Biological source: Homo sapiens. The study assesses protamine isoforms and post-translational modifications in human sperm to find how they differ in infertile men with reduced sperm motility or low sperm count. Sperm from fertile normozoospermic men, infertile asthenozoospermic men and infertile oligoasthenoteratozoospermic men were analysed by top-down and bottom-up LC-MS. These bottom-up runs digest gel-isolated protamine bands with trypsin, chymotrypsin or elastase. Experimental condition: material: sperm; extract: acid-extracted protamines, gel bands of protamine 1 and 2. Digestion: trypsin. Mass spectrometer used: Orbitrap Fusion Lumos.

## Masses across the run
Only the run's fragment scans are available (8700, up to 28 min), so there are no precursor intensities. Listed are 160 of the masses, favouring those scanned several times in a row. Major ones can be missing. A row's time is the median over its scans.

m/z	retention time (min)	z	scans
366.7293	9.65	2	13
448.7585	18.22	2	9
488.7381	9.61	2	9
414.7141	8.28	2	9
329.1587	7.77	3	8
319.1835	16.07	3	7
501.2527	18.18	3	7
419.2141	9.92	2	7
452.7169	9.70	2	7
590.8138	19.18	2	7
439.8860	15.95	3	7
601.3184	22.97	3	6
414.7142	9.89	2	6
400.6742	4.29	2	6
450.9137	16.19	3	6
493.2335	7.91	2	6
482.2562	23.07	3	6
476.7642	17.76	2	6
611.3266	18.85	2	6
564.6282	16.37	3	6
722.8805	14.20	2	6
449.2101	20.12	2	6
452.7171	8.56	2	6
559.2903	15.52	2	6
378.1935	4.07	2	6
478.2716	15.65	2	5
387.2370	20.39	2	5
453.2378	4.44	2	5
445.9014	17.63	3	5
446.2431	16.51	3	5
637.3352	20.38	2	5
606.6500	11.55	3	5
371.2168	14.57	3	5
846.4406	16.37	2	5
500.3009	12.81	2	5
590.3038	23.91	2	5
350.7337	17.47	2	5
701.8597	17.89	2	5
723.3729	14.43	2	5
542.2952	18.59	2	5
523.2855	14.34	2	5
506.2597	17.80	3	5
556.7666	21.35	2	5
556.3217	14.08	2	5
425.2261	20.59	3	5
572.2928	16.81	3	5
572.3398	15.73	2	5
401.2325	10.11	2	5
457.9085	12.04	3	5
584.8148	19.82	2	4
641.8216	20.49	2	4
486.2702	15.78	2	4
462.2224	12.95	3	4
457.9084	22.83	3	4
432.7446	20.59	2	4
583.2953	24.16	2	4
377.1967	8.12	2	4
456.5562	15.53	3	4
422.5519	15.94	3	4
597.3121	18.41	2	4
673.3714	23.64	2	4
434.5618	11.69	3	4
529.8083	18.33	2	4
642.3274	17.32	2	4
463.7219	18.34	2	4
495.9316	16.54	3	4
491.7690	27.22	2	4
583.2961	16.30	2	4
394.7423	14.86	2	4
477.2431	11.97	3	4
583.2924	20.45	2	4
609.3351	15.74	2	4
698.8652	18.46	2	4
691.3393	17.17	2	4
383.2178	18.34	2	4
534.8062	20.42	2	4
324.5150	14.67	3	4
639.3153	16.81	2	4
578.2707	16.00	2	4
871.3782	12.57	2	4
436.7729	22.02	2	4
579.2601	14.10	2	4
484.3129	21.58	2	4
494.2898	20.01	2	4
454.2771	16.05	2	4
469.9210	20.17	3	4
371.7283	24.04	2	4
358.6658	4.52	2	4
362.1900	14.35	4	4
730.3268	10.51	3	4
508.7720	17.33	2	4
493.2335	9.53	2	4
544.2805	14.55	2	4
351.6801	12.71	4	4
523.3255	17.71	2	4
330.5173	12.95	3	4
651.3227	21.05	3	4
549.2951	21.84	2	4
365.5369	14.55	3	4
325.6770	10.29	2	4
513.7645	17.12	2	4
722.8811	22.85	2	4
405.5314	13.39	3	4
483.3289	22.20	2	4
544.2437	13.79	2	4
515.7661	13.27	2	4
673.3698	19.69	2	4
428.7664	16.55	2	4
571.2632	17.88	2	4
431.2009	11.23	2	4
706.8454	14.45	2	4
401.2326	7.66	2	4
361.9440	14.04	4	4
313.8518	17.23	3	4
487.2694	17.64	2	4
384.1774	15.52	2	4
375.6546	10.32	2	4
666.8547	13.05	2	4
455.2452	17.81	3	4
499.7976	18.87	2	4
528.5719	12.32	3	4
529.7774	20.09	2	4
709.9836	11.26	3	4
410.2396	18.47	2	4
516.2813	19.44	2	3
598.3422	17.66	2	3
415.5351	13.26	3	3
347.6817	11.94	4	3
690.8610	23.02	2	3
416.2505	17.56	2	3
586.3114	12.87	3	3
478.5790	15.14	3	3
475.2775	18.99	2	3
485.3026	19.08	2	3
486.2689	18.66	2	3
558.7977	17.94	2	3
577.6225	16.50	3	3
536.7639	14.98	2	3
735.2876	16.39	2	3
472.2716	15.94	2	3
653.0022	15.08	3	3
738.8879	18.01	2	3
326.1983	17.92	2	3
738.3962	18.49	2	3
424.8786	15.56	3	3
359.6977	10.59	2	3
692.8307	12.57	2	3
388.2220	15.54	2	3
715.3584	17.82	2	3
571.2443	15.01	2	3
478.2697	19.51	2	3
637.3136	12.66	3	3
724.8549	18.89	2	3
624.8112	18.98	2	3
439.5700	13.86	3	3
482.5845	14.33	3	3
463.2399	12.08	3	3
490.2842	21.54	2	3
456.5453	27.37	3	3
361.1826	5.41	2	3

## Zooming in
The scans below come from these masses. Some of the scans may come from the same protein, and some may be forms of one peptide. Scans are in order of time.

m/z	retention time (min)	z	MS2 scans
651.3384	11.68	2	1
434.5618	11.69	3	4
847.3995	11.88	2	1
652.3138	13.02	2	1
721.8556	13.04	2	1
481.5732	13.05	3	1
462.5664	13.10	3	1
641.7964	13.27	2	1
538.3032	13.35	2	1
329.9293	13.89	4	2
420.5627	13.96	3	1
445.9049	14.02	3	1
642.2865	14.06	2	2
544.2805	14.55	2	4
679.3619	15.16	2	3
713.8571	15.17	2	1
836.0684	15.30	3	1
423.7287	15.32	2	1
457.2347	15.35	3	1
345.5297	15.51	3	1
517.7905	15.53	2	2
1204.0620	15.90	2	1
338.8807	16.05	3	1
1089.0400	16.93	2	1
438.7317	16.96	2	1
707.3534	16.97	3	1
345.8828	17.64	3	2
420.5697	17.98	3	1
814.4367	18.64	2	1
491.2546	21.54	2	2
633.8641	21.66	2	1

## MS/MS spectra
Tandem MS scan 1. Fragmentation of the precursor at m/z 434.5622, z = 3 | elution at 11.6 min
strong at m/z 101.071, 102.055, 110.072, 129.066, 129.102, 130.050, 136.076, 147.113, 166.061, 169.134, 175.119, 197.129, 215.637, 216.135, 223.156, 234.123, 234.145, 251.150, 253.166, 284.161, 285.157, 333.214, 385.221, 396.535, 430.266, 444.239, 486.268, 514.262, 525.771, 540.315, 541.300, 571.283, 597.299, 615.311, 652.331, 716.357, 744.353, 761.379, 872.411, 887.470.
Top hit: LRDETEQPVSK [99%]
Matched peaks: 101.071 = immonium Q; 102.055 = immonium E; 129.102 = y1-H2O; 147.113 = y1; 169.134 = internal PV-CO; 197.129 = internal PV; 215.637 = y4 2+; 216.135 = y2-H2O; 234.145 = y2; 253.166 = b2-NH3; 284.161 = internal PVS; 333.214 = y3; 385.221 = b3; 430.266 = y4; 486.268 = a4; 514.262 = b4; 540.315 = y5-H2O; 541.300 = y5-NH3; 597.299 = b5-H2O; 615.311 = b5; 716.357 = a6; 744.353 = b6; 872.411 = b7

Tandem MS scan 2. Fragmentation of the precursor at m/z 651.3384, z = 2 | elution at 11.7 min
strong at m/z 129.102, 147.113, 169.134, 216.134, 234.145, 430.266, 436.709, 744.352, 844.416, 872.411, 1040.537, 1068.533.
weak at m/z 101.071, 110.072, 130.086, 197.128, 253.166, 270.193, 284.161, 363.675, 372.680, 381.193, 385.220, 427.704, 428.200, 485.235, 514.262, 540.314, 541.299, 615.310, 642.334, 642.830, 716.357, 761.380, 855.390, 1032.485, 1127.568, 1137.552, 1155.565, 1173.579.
Same neutral mass as scan 1, at another charge and at about the same time. Recurring here: that scan's b3, b4, b5, b6, b7, y1, y2 and y4.
Top hit: LRDETEQPVSK [99%]
Matched peaks: 101.071 = immonium Q; 129.102 = y1-H2O; 130.086 = y1-NH3; 147.113 = y1; 169.134 = internal PV-CO; 197.128 = internal PV; 216.134 = y2-H2O; 234.145 = y2; 253.166 = b2-NH3; 270.193 = b2; 284.161 = internal PVS; 363.675 = b6-H2O 2+; 372.680 = b6 2+; 385.220 = b3; 427.704 = b7-H2O 2+; 428.200 = b7-NH3 2+; 430.266 = y4; 436.709 = b7 2+; 485.235 = b8 2+; 514.262 = b4; 540.314 = y5-H2O; 541.299 = y5-NH3; 615.310 = b5; 642.334 = parent-H2O 2+; 642.830 = parent-NH3 2+; 716.357 = a6; 744.352 = b6; 844.416 = a7; 855.390 = b7-NH3; 872.411 = b7; 1032.485 = y9; 1040.537 = a9; 1068.533 = b9; 1127.568 = a10; 1137.552 = b10-H2O; 1155.565 = b10

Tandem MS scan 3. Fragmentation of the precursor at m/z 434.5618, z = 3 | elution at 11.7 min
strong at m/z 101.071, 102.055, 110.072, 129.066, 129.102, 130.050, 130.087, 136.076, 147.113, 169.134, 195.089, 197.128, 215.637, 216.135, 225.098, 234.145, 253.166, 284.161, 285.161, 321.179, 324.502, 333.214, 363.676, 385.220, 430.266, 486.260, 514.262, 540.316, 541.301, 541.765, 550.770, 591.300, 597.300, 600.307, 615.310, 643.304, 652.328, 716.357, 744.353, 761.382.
The same precursor as scan 1 and at about the same time. Recurring here: that scan's b4, b5, b6, y1, y2, y3, y4 and y4 2+.
Top hit: LRDETEQPVSK [99%]
Matched peaks: 101.071 = immonium Q; 102.055 = immonium E; 129.102 = y1-H2O; 130.087 = y1-NH3; 147.113 = y1; 169.134 = internal PV-CO; 197.128 = internal PV; 215.637 = y4 2+; 216.135 = y2-H2O; 234.145 = y2; 253.166 = b2-NH3; 284.161 = internal PVS; 333.214 = y3; 363.676 = b6-H2O 2+; 385.220 = b3; 430.266 = y4; 514.262 = b4; 540.316 = y5-H2O; 541.301 = y5-NH3; 597.300 = b5-H2O; 615.310 = b5; 716.357 = a6; 744.353 = b6

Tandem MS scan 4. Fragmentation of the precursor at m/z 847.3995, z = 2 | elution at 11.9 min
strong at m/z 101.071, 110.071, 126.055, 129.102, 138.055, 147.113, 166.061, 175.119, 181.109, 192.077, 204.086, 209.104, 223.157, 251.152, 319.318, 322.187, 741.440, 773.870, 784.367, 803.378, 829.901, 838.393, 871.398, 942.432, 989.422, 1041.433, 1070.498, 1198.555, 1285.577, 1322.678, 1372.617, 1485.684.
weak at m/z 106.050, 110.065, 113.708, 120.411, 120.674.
Top hit: AHLSSQQASGQSYSSR [99%]
Matched peaks: 101.071 = immonium Q; 110.071 = immonium H; 175.119 = y1; 181.109 = a2; 209.104 = b2; 223.157 = internal HL-CO; 251.152 = internal HL; 322.187 = b3; 784.367 = y7; 803.378 = y15-NH3 2+; 838.393 = parent-H2O 2+; 871.398 = y8; 942.432 = y9; 1070.498 = y10; 1198.555 = y11; 1285.577 = y12; 1372.617 = y13; 1485.684 = y14

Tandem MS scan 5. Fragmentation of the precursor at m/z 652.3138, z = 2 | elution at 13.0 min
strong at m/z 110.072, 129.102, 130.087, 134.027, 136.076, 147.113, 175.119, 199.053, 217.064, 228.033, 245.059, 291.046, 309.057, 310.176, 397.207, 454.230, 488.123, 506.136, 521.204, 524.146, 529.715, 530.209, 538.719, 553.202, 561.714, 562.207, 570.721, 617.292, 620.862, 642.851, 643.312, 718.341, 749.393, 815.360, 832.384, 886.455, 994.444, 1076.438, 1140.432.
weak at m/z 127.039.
Top hit: MASQHSYPLNR [90%]
Matched peaks: 110.072 = immonium H; 136.076 = immonium Y; 175.119 = y1; 643.312 = parent-H2O 2+; 749.393 = y6; 886.455 = y7

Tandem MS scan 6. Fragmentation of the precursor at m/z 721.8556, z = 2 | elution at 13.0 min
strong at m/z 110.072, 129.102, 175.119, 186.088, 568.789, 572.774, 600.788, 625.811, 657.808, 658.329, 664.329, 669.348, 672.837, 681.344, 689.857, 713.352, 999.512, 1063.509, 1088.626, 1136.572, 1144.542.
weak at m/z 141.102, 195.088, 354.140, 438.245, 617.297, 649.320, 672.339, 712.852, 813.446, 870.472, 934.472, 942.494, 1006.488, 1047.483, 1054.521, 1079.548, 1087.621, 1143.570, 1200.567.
Top hit: KNHEE(cam)EM(ox)LALR [35%]; KNHEEE(cam)M(ox)LALR [35%]
Localization is not certain.
Matched peaks (top candidate): 110.072 = immonium H; 175.119 = y1; 568.789 = y9-CH4SO 2+; 600.788 = y9 2+; 625.811 = y10-CH4SO 2+; 657.808 = y10 2+; 689.857 = parent-CH4SO 2+; 712.852 = parent-H2O 2+; 870.472 = y7-CH4SO; 934.472 = y7; 999.512 = y8-CH4SO; 1063.509 = y8; 1136.572 = y9-CH4SO; 1200.567 = y9

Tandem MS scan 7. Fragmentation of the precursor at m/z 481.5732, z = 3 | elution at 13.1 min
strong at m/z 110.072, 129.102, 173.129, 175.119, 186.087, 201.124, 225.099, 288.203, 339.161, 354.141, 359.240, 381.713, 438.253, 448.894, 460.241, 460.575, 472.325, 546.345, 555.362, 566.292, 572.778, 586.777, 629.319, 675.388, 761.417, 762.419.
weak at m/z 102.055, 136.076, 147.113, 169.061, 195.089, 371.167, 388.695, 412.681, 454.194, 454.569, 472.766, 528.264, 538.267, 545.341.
Top hit: KNHEEE(cam)M(ox)LALR [20%]; KNHEE(cam)EM(ox)LALR [20%]; KNH(cam)EEEM(ox)LALR [15%]; KNHE(cam)EEM(ox)LALR [15%]
Localization is not certain.
Matched peaks (top candidate): 102.055 = immonium E; 110.072 = immonium H; 175.119 = y1; 288.203 = y2; 359.240 = y3; 412.681 = b6 2+; 460.241 = parent-CH4SO 3+; 460.575 = parent-CH4SO 3+ M+1; 472.325 = y4; 555.362 = y5-CH4SO

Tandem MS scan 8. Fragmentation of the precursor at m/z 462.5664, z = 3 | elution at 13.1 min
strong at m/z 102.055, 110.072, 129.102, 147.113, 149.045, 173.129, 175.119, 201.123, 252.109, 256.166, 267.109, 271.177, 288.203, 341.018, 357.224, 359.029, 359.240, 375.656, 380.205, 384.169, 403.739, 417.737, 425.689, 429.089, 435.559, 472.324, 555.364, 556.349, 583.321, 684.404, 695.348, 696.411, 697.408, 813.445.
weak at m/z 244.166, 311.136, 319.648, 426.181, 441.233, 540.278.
Top hit: KNHEEEM(ox)LALR [99%]
Matched peaks: 102.055 = immonium E; 110.072 = immonium H; 175.119 = y1; 271.177 = y2-NH3; 288.203 = y2; 311.136 = b5-NH3 2+; 319.648 = b5 2+; 359.240 = y3; 375.656 = b6-NH3 2+; 380.205 = b3; 384.169 = b6 2+; 441.233 = parent-CH4SO 3+; 472.324 = y4; 555.364 = y5-CH4SO; 684.404 = y6-CH4SO; 813.445 = y7-CH4SO

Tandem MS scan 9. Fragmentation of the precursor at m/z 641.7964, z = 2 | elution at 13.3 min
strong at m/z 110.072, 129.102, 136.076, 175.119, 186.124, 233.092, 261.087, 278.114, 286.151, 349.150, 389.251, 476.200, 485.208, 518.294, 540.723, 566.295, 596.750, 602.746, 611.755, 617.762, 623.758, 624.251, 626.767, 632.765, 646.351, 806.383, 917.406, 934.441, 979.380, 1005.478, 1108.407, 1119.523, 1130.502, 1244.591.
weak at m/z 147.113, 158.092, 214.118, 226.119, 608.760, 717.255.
Top hit: YNAQC(cam)QETIR [99%]
Matched peaks: 136.076 = immonium Y; 158.092 = y1-NH3; 175.119 = y1; 261.087 = b2-NH3; 278.114 = b2; 349.150 = b3; 389.251 = y3; 518.294 = y4; 646.351 = y5; 806.383 = y6; 934.441 = y7; 1005.478 = y8; 1119.523 = y9

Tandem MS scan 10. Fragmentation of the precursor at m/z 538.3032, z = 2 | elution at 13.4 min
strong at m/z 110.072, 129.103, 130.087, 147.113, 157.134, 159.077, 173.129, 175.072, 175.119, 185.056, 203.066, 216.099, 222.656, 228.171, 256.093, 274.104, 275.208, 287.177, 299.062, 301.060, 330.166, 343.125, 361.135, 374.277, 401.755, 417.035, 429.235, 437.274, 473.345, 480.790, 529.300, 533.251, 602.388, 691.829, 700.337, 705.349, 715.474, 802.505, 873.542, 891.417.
Top hit: DSASLEVVKK [99%]
Matched peaks: 129.103 = y1-H2O; 130.087 = y1-NH3; 147.113 = y1; 159.077 = internal SA; 175.072 = a2; 185.056 = b2-H2O; 203.066 = b2; 228.171 = internal VK; 256.093 = b3-H2O; 274.104 = b3; 275.208 = y2; 330.166 = internal SLE; 343.125 = b4-H2O; 361.135 = b4; 374.277 = y3; 401.755 = y7 2+; 429.235 = internal SLEV; 437.274 = y8 2+; 473.345 = y4; 480.790 = y9 2+; 529.300 = parent-H2O 2+; 602.388 = y5; 715.474 = y6; 802.505 = y7; 873.542 = y8

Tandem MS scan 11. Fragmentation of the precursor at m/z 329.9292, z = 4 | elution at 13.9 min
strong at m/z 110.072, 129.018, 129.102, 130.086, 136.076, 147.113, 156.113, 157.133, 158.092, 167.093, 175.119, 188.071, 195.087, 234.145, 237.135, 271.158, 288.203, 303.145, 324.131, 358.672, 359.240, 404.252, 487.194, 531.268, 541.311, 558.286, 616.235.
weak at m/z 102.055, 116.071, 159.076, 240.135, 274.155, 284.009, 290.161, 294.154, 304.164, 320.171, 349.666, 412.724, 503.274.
Top hit: TKYEH(cam)ELALR [15%]; TKYE(cam)HELALR [15%]; TK(cam)YEHELALR [5%]
Localization is not certain.
Matched peaks (top candidate): 102.055 = immonium E; 110.072 = immonium H; 136.076 = immonium Y; 158.092 = y1-NH3; 175.119 = y1; 288.203 = y2; 324.131 = internal EH(cam); 349.666 = b5-H2O 2+; 358.672 = b5 2+; 359.240 = y3; 487.194 = internal YEH(cam); 616.235 = internal YEH(cam)E

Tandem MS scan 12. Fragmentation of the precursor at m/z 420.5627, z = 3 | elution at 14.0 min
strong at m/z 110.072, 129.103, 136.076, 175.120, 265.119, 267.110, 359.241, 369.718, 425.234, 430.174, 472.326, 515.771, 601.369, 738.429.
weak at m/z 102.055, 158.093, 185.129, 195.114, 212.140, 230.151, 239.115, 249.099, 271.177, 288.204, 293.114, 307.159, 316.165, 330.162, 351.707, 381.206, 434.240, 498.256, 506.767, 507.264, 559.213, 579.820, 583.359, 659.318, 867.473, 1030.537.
Top hit: TKYEHELALR [99%]
Matched peaks: 102.055 = immonium E; 110.072 = immonium H; 136.076 = immonium Y; 158.093 = y1-NH3; 175.120 = y1; 185.129 = internal LA; 212.140 = b2-H2O; 230.151 = b2; 239.115 = internal EH-CO; 249.099 = internal EH-H2O; 265.119 = internal YE-CO; 267.110 = internal EH; 271.177 = y2-NH3; 288.204 = y2; 293.114 = internal YE; 330.162 = b5 2+; 359.241 = y3; 369.718 = y6 2+; 425.234 = y7-H2O 2+; 430.174 = internal YEH; 434.240 = y7 2+; 472.326 = y4; 506.767 = y8-H2O 2+; 507.264 = y8-H2O 2+ M+1; 515.771 = y8 2+; 579.820 = y9 2+; 583.359 = y5-H2O; 601.369 = y5; 659.318 = b5; 738.429 = y6; 867.473 = y7; 1030.537 = y8

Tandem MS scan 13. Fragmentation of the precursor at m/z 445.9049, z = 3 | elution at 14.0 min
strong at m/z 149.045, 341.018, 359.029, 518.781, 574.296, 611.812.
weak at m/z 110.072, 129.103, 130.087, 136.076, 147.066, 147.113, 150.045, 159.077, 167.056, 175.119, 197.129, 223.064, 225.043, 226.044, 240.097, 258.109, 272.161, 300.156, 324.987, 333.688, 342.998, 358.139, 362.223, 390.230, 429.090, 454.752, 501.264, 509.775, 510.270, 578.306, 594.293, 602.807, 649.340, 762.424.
Top hit: LE(cam)QEIATYRR [90%]
Matched peaks: 136.076 = immonium Y; 175.119 = y1; 272.161 = a2; 300.156 = b2; 333.688 = y5 2+; 390.230 = y6 2+; 454.752 = y7 2+; 509.775 = y8-H2O 2+; 510.270 = y8-NH3 2+; 518.781 = y8 2+; 578.306 = y4-NH3; 602.807 = y9-H2O 2+; 611.812 = y9 2+; 649.340 = y5-NH3; 762.424 = y6-NH3

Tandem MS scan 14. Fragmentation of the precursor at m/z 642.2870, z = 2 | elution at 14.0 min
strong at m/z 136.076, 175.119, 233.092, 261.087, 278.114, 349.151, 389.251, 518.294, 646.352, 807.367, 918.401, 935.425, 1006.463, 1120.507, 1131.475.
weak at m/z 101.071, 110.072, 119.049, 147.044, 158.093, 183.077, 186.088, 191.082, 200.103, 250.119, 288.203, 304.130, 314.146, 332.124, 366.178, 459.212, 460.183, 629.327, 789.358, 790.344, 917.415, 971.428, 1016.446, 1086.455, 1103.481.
Relative to scan 9, this peptide measures about 0.98 Da heavier. Shared peaks include scan 9's b2, b3, y1, y3 and y4. Moved by the same mass: that scan's y6 to 807.367, y7 to 935.425, y8 to 1006.463, y9 to 1120.507.
Top hit: YNAQC(cam)Q(deam)ETIR [98%]
Matched peaks: 101.071 = immonium Q; 136.076 = immonium Y; 158.093 = y1-NH3; 175.119 = y1; 186.088 = internal NA; 200.103 = internal AQ; 250.119 = a2; 261.087 = b2-NH3; 278.114 = b2; 288.203 = y2; 314.146 = internal NAQ; 332.124 = b3-NH3; 349.151 = b3; 389.251 = y3; 459.212 = y7-H2O 2+; 460.183 = b4-NH3; 518.294 = y4; 629.327 = y5-H2O; 789.358 = y6-H2O; 790.344 = y6-NH3; 807.367 = y6; 917.415 = y7-H2O; 918.401 = y7-NH3; 935.425 = y7; 1006.463 = y8; 1103.481 = y9-NH3; 1120.507 = y9

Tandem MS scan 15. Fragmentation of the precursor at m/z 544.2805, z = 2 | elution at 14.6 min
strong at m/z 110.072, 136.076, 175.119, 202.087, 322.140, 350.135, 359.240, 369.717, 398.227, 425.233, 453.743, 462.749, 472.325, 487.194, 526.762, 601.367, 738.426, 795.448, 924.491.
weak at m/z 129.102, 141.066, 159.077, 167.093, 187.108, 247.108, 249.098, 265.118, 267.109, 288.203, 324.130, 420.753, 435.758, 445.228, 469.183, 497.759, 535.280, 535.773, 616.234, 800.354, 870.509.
Against scan 12, this peptide measures about 172.12 Da lighter. Recurring here: that scan's y1, y2, y3, y4, y5, y6 and y6 2+. Moved by the same mass: that scan's b5 to 487.194 (b3 here).
Top hit: YE(cam)HELALR [75%]
Matched peaks: 110.072 = immonium H; 136.076 = immonium Y; 175.119 = y1; 249.098 = internal HE-H2O; 267.109 = internal HE; 288.203 = y2; 322.140 = a2; 324.130 = internal E(cam)H; 350.135 = b2; 359.240 = y3; 369.717 = y6 2+; 453.743 = y7-H2O 2+; 462.749 = y7 2+; 469.183 = b3-H2O; 472.325 = y4; 487.194 = b3; 535.280 = parent-H2O 2+; 535.773 = parent-NH3 2+; 601.367 = y5; 616.234 = b4; 738.426 = y6; 800.354 = b6; 924.491 = y7

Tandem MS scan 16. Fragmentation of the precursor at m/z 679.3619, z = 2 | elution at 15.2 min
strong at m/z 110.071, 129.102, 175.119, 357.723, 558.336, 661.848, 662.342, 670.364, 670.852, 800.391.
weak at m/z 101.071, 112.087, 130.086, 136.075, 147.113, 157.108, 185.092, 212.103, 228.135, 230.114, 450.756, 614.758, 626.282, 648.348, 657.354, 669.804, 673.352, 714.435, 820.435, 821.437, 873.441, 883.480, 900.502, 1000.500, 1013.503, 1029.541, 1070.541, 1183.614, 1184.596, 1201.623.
Top hit: RQTVEADVNGLR [99%]
Matched peaks: 101.071 = immonium Q; 112.087 = immonium R-NH3; 157.108 = y1-H2O; 175.119 = y1; 212.103 = internal QT-H2O; 230.114 = internal QT; 558.336 = y5; 670.364 = parent-H2O 2+; 670.852 = parent-NH3 2+; 673.352 = y6; 800.391 = b7; 873.441 = y8; 1013.503 = b9; 1070.541 = b10; 1183.614 = b11; 1184.596 = y11-NH3; 1201.623 = y11

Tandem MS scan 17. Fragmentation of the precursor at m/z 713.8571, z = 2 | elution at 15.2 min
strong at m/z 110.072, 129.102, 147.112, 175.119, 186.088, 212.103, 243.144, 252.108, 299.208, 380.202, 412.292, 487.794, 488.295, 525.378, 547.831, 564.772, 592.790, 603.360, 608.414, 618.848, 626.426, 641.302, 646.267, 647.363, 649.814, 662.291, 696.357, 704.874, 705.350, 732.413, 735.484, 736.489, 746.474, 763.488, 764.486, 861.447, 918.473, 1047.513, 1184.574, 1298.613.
Top hit: KNHEE(cam)EMLALR [50%]; KNHE(cam)EEMLALR [20%]
Localization is not certain.
Matched peaks (top candidate): 110.072 = immonium H; 175.119 = y1; 243.144 = b2; 252.108 = internal NH; 380.202 = b3; 592.790 = y9 2+; 603.360 = y5; 641.302 = y10-NH3 2+; 649.814 = y10 2+; 705.350 = parent-NH3 2+; 732.413 = y6; 918.473 = y7; 1047.513 = y8; 1184.574 = y9; 1298.613 = y10

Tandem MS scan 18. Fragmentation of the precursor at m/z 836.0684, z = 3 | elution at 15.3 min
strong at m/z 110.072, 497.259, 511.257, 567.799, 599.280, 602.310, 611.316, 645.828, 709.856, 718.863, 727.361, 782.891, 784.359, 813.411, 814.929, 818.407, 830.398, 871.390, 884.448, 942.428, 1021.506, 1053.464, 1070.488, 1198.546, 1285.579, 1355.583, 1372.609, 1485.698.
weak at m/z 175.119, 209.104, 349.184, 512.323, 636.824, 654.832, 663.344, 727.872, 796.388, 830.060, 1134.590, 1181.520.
Compared with scan 4, this peptide measures about 812.40 Da heavier. The peaks in common include that scan's y7, y8, y9, y10, y11, y12, y13 and y14. Shifted by that mass: scan 4's b2 to 1021.506 (b9 here), b3 to 1134.590 (b10 here).
Top hit: RLLEGEDAHLSSQQASGQSYSSR [99%]
Matched peaks: 110.072 = immonium H; 175.119 = y1; 209.104 = internal AH; 349.184 = y3; 511.257 = b9 2+; 512.323 = b4; 567.799 = b10 2+; 599.280 = y5; 602.310 = b11-H2O 2+; 611.316 = b11 2+; 645.828 = b12-H2O 2+; 654.832 = b12 2+; 709.856 = b13-H2O 2+; 718.863 = b13 2+; 782.891 = b14 2+; 784.359 = y7; 796.388 = b7-NH3; 813.411 = b7; 818.407 = b15 2+; 830.060 = parent-H2O 3+; 830.398 = parent-NH3 3+; 871.390 = y8; 884.448 = b8; 942.428 = y9; 1021.506 = b9; 1053.464 = y10-NH3; 1070.488 = y10; 1134.590 = b10; 1181.520 = y11-NH3; 1198.546 = y11; 1285.579 = y12; 1355.583 = y13-NH3; 1372.609 = y13; 1485.698 = y14

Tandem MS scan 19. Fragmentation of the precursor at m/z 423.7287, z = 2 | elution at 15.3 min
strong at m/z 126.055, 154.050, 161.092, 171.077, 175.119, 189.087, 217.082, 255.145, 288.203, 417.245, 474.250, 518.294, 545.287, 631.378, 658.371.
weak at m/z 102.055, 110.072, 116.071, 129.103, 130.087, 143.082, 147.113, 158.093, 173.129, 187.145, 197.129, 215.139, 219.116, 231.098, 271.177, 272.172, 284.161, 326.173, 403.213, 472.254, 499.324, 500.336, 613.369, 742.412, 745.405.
Top hit: TSLAAMPR [99%]
Matched peaks: 158.093 = y1-NH3; 161.092 = a2; 171.077 = b2-H2O; 175.119 = y1; 189.087 = b2; 255.145 = y2-NH3; 272.172 = y2; 284.161 = b3-H2O; 403.213 = y3; 474.250 = y4; 545.287 = y5; 658.371 = y6; 745.405 = y7

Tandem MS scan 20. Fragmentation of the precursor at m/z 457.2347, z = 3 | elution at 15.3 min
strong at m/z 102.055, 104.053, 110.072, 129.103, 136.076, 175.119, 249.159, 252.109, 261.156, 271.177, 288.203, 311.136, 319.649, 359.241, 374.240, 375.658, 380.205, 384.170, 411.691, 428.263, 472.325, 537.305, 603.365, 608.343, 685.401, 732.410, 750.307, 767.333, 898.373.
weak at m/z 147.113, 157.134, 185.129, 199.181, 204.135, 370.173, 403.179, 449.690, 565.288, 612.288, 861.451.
Relative to scan 8, the neutral mass is about 16.00 Da lighter. Recurring here: that scan's b3, b5 2+, b6 2+, y1, y2, y3 and y4.
Top hit: KNHEEEMLALR [99%]
Matched peaks: 102.055 = immonium E; 104.053 = immonium M; 110.072 = immonium H; 157.134 = internal LA-CO; 175.119 = y1; 185.129 = internal LA; 252.109 = internal NH; 271.177 = y2-NH3; 288.203 = y2; 311.136 = b5-NH3 2+; 319.649 = b5 2+; 359.241 = y3; 375.658 = b6-NH3 2+; 380.205 = b3; 384.170 = b6 2+; 449.690 = b7 2+; 472.325 = y4; 603.365 = y5; 732.410 = y6; 750.307 = b6-NH3; 767.333 = b6; 861.451 = y7; 898.373 = b7

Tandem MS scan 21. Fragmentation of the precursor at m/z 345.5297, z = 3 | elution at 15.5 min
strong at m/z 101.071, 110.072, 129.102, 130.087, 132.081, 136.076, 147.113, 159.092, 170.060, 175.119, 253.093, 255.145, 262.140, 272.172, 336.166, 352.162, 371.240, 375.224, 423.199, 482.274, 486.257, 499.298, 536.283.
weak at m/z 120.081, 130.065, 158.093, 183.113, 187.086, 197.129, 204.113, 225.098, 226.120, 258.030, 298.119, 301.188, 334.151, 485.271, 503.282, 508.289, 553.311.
Top hit: DHVALQVPR [99%]
Matched peaks: 101.071 = immonium Q; 110.072 = immonium H; 158.093 = y1-NH3; 175.119 = y1; 197.129 = internal VP; 225.098 = a2; 253.093 = b2; 255.145 = y2-NH3; 272.172 = y2; 334.151 = b3-H2O; 352.162 = b3; 371.240 = y3; 423.199 = b4; 482.274 = y4-NH3; 499.298 = y4; 508.289 = a5; 536.283 = b5

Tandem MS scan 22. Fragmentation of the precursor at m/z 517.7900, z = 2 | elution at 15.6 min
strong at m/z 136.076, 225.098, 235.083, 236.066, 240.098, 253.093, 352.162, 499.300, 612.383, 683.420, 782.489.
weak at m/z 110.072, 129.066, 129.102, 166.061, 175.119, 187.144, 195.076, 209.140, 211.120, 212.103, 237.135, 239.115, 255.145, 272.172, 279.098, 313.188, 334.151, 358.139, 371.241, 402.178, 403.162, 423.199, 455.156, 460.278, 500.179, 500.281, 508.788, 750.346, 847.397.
The same neutral mass as scan 21, at another charge and at about the same time. The peaks in common include scan 21's b2, b3, b4, y1, y2, y3 and y4.
Top hit: DHVALQVPR [99%]
Matched peaks: 110.072 = immonium H; 175.119 = y1; 209.140 = internal HV-CO; 212.103 = b4 2+; 225.098 = a2; 235.083 = b2-H2O; 237.135 = internal HV; 253.093 = b2; 255.145 = y2-NH3; 272.172 = y2; 313.188 = internal ALQ; 334.151 = b3-H2O; 352.162 = b3; 371.241 = y3; 423.199 = b4; 460.278 = y8 2+; 499.300 = y4; 508.788 = parent-H2O 2+; 612.383 = y5; 683.420 = y6; 782.489 = y7

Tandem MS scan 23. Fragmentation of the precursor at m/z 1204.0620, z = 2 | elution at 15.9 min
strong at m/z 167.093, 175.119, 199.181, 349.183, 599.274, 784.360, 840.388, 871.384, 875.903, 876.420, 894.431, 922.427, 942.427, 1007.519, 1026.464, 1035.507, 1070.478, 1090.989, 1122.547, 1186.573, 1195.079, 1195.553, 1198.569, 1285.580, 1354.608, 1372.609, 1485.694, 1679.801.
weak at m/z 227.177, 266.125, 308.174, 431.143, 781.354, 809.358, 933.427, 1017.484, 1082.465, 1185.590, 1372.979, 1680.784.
Compared with scan 18, this peptide measures about 99.07 Da lighter. The peaks in common include scan 18's y5, y7, y8, y9, y10, y12, y13 and y14. Shifted by that mass: that scan's b9 to 922.427 (b8 here), b10 to 1035.507 (b9 here).
Top hit: LLEGEDAH(cam)LSSQQASGQSYSSR [90%]
Matched peaks: 175.119 = y1; 199.181 = a2; 227.177 = b2; 266.125 = internal AH(cam); 308.174 = internal H(cam)L; 349.183 = y3; 431.143 = internal EGED; 599.274 = y5; 784.360 = y7; 840.388 = y15 2+; 871.384 = y8; 875.903 = y16 2+; 894.431 = a8; 922.427 = b8; 933.427 = y17 2+; 942.427 = y9; 1007.519 = a9; 1017.484 = b9-H2O; 1026.464 = y19 2+; 1035.507 = b9; 1070.478 = y10; 1082.465 = y20-NH3 2+; 1090.989 = y20 2+; 1122.547 = b10; 1195.553 = parent-NH3 2+; 1285.580 = y12; 1354.608 = y13-H2O; 1372.609 = y13; 1485.694 = y14; 1679.801 = y15; 1680.784 = b16

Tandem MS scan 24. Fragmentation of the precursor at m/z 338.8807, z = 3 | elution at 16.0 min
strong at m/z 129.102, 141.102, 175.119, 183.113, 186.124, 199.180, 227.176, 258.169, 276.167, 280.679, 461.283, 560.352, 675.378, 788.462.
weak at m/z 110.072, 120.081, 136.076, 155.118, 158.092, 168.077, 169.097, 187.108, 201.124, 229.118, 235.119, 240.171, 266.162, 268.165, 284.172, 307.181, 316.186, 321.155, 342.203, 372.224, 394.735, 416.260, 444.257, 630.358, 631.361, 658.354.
Top hit: ILLDVK(cam)TR [90%]
Matched peaks: 158.092 = y1-NH3; 175.119 = y1; 199.180 = a2; 201.124 = internal LD-CO; 227.176 = b2; 229.118 = internal LD; 276.167 = y2; 280.679 = y4 2+; 342.203 = internal LLD; 394.735 = y6 2+; 444.257 = y3-NH3; 461.283 = y3; 560.352 = y4; 658.354 = y5-NH3; 675.378 = y5; 788.462 = y6

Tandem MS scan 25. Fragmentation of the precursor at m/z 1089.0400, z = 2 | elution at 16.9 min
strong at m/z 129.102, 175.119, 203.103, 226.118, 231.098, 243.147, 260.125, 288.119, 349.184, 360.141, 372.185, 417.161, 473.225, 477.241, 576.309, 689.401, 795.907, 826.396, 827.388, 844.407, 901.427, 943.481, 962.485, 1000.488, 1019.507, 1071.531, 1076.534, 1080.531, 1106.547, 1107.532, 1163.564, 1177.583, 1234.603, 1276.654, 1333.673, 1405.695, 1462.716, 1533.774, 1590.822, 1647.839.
Top hit: TEELNKEVASNSE(cam)LVQSSR [70%]
Matched peaks: 175.119 = y1; 203.103 = a2; 231.098 = b2; 243.147 = internal NK; 349.184 = y3; 360.141 = b3; 372.185 = internal NKE; 473.225 = b4; 477.241 = y4; 576.309 = y5; 689.401 = y6; 795.907 = y14 2+; 826.396 = b7-H2O; 827.388 = b7-NH3; 844.407 = b7; 943.481 = b8; 962.485 = y8; 1076.534 = y9; 1080.531 = parent-NH3 2+; 1163.564 = y10; 1234.603 = y11; 1333.673 = y12; 1462.716 = y13; 1590.822 = y14

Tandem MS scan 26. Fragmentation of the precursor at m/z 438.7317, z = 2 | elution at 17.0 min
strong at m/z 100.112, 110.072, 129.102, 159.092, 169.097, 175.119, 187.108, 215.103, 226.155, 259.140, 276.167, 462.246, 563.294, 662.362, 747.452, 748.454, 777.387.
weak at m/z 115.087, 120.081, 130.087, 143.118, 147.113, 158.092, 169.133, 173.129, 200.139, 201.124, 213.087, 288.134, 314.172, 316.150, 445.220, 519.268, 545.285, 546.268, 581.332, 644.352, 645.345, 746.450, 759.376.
Top hit: VDVTWTR [99%]
Matched peaks: 158.092 = y1-NH3; 159.092 = immonium W; 173.129 = internal VT-CO; 175.119 = y1; 187.108 = a2; 201.124 = internal VT; 215.103 = b2; 259.140 = y2-NH3; 276.167 = y2; 288.134 = internal TW; 314.172 = b3; 316.150 = internal DVT; 445.220 = y3-NH3; 462.246 = y3; 545.285 = y4-H2O; 546.268 = y4-NH3; 563.294 = y4; 644.352 = y5-H2O; 662.362 = y5; 759.376 = y6-H2O; 777.387 = y6

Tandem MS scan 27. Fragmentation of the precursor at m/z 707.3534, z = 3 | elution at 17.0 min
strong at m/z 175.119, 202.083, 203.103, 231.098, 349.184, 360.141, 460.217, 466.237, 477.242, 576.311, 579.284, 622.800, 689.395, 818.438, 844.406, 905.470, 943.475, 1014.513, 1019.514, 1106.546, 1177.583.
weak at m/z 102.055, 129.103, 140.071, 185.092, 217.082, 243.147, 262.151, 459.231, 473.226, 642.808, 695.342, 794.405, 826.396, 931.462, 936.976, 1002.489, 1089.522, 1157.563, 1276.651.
Top hit: TEELNKEVASNSELVQSSR [99%]
Matched peaks: 102.055 = immonium E; 175.119 = y1; 202.083 = internal SN; 203.103 = a2; 217.082 = internal SE; 231.098 = b2; 243.147 = internal NK; 262.151 = y2; 349.184 = y3; 360.141 = b3; 459.231 = y4-H2O; 460.217 = y4-NH3; 473.226 = b4; 477.242 = y4; 576.311 = y5; 642.808 = b12-H2O 2+; 689.395 = y6; 818.438 = y7; 826.396 = b7-H2O; 844.406 = b7; 905.470 = y8; 936.976 = y17-NH3 2+; 943.475 = b8; 1002.489 = y9-NH3; 1014.513 = b9; 1019.514 = y9; 1089.522 = y10-NH3; 1106.546 = y10; 1177.583 = y11; 1276.651 = y12

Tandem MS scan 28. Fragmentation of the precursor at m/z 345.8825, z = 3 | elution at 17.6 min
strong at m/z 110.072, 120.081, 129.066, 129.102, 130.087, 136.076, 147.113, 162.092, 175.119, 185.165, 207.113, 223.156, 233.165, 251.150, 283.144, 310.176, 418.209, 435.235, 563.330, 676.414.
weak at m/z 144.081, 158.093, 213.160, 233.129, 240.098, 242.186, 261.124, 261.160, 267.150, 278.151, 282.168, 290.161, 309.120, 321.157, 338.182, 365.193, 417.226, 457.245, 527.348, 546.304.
Top hit: VIFIKPYR [99%]
Matched peaks: 120.081 = immonium F; 136.076 = immonium Y; 158.093 = y1-NH3; 175.119 = y1; 185.165 = a2; 213.160 = b2; 233.129 = internal PY-CO; 233.165 = internal IF-CO; 242.186 = internal IK; 261.124 = internal PY; 261.160 = internal IF; 282.168 = y4 2+; 321.157 = y2-NH3; 338.182 = y2; 417.226 = y3-H2O; 418.209 = y3-NH3; 435.235 = y3; 546.304 = y4-NH3; 563.330 = y4; 676.414 = y5

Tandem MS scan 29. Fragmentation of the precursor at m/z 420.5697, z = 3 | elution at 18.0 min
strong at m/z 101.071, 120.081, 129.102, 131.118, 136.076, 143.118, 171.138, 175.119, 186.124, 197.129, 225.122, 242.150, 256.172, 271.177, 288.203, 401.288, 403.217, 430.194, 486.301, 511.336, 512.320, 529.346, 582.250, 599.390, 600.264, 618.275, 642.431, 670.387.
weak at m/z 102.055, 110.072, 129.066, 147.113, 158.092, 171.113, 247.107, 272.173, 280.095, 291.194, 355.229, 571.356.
Top hit: GKEDSTLQLLR [99%]
Matched peaks: 101.071 = immonium Q; 102.055 = immonium E; 158.092 = y1-NH3; 175.119 = y1; 186.124 = b2; 242.150 = internal LQ; 271.177 = y2-NH3; 288.203 = y2; 401.288 = y3; 430.194 = b4; 511.336 = y4-H2O; 512.320 = y4-NH3; 529.346 = y4; 600.264 = b6-H2O; 618.275 = b6; 642.431 = y5

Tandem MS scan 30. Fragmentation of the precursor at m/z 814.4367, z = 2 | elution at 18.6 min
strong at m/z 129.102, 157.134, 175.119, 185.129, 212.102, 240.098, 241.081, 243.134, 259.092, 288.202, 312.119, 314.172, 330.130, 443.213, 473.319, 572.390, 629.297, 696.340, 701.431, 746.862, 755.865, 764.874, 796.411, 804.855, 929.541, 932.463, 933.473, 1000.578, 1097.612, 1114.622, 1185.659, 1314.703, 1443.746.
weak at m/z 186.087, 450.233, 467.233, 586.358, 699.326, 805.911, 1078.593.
Top hit: ALEEANADLEVK(cam)IR [90%]
Matched peaks: 157.134 = a2; 175.119 = y1; 185.129 = b2; 186.087 = internal AN; 241.081 = internal EE-H2O; 243.134 = internal LE; 259.092 = internal EE; 288.202 = y2; 312.119 = internal EEA-H2O; 314.172 = b3; 330.130 = internal EEA; 443.213 = b4; 473.319 = y3; 572.390 = y4; 699.326 = b7; 701.431 = y5; 929.541 = y7; 1000.578 = y8; 1114.622 = y9; 1185.659 = y10; 1314.703 = y11; 1443.746 = y12

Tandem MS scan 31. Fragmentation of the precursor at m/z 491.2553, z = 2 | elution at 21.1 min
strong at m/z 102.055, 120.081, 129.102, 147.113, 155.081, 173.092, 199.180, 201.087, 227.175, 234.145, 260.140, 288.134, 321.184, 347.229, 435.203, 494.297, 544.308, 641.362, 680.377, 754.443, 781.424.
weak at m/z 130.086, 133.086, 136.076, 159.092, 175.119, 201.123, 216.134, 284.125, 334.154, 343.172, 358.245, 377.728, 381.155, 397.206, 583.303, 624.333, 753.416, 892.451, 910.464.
Top hit: AETWFLSK [99%]
Matched peaks: 102.055 = immonium E; 120.081 = immonium F; 129.102 = y1-H2O; 130.086 = y1-NH3; 147.113 = y1; 159.092 = immonium W; 173.092 = a2; 201.087 = b2; 201.123 = internal LS; 216.134 = y2-H2O; 234.145 = y2; 260.140 = internal TW-CO; 284.125 = b3-H2O; 288.134 = internal TW; 334.154 = internal WF; 347.229 = y3; 435.203 = internal TWF; 494.297 = y4; 680.377 = y5; 781.424 = y6; 892.451 = y7-H2O; 910.464 = y7

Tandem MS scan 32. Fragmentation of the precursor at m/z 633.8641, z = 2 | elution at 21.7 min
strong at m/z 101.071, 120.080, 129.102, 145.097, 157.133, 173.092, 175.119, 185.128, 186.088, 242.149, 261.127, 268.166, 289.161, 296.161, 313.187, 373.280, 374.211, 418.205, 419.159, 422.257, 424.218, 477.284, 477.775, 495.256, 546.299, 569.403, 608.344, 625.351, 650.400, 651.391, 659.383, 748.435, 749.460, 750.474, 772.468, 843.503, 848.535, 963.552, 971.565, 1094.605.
Top hit: (pyro)-QALQALLKENR [99%]
Matched peaks: 101.071 = immonium Q; 157.133 = internal AL-CO; 175.119 = y1; 185.128 = internal AL; 242.149 = internal LQ; 268.166 = a3; 289.161 = y2; 296.161 = b3; 313.187 = internal ALQ; 418.205 = y3; 422.257 = y7 2+; 424.218 = b4; 477.284 = y8-H2O 2+; 477.775 = y8-NH3 2+; 495.256 = b5; 546.299 = y4; 608.344 = b6; 625.351 = parent-NH3 2+; 659.383 = y5; 772.468 = y6; 843.503 = y7; 971.565 = y8

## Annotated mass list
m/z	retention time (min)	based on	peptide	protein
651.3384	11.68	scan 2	LRDETEQPVSK	TP53TG5
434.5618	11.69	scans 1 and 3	LRDETEQPVSK	TP53TG5
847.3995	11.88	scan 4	AHLSSQQASGQSYSSR	KRT16 (or a close relative), a contaminant
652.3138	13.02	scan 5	MASQHSYPLNR	CBY2
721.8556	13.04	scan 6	KNHEE(cam)EM(ox)LALR (only a guess)	KRT16 (or a close relative), a contaminant, if the peptide is right
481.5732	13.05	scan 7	KNHEEE(cam)M(ox)LALR (only a guess)	KRT16 (or a close relative), a contaminant, if the peptide is right
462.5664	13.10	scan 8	KNHEEEM(ox)LALR	KRT16 (or a close relative), a contaminant
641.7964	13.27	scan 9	YNAQC(cam)QETIR	MDK
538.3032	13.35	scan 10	DSASLEVVKK	CBY2
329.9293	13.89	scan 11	TKYEH(cam)ELALR (only a guess)	KRT16 (or a close relative), a contaminant, if the peptide is right
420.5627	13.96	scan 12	TKYEHELALR	KRT16 (or a close relative), a contaminant
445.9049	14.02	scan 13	LE(cam)QEIATYRR	KRT16 (or a close relative), a contaminant
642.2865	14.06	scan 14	YNAQC(cam)Q(deam)ETIR	MDK
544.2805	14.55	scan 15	YE(cam)HELALR (uncertain)	KRT16 (or a close relative), a contaminant, if the peptide is right
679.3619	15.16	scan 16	RQTVEADVNGLR	KRT16 (or a close relative), a contaminant
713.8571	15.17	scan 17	KNHEE(cam)EMLALR (uncertain)	KRT16 (or a close relative), a contaminant, if the peptide is right
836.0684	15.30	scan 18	RLLEGEDAHLSSQQASGQSYSSR	KRT16 (or a close relative), a contaminant
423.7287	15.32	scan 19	TSLAAMPR	TP53TG5
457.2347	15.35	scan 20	KNHEEEMLALR	KRT16 (or a close relative), a contaminant
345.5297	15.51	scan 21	DHVALQVPR	CBY2
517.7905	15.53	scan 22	DHVALQVPR	CBY2
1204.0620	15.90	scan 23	LLEGEDAH(cam)LSSQQASGQSYSSR	KRT16 (or a close relative), a contaminant
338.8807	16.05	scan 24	ILLDVK(cam)TR	KRT16 (or a close relative), a contaminant
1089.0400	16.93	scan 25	TEELNKEVASNSE(cam)LVQSSR (uncertain)	KRT16 (or a close relative), a contaminant, if the peptide is right
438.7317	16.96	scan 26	VDVTWTR	TP53TG5
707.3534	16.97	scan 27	TEELNKEVASNSELVQSSR	KRT16 (or a close relative), a contaminant
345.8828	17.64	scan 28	VIFIKPYR	TP53TG5
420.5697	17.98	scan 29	GKEDSTLQLLR	CBY2
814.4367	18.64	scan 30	ALEEANADLEVK(cam)IR	KRT16 (or a close relative), a contaminant
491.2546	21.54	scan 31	AETWFLSK	KRT16 (or a close relative), a contaminant
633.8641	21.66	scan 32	(pyro)-QALQALLKENR	CBY2

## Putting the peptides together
- Scans 1, 2, 3, 19, 26 and 28: 4 peptides of TP53-target gene 5 protein (TP53TG5, Q9Y2B4). These scans cover residues 22-32, 143-150, 184-191 and 257-263 of its 290 residues.
- Scans 4, 8, 12, 13, 16, 18, 20, 23, 24, 27, 30 and 31: 11 peptides of Keratin, type I cytoskeletal 16 (KRT16, P08779), a common contaminant. These scans cover residues 137-150, 204-224, 253-263, 304-330 and 402-441 of its 473 residues. 3 of the peptides could also come from a close relative. Scans 6, 7, 11, 15, 17 and 25 may belong here too.
- Scans 5, 10, 21, 22, 29 and 32: 5 peptides of Protein chibby homolog 2 (CBY2, Q8NA61). These scans cover residues 84-94, 222-251 and 364-374 of its 448 residues.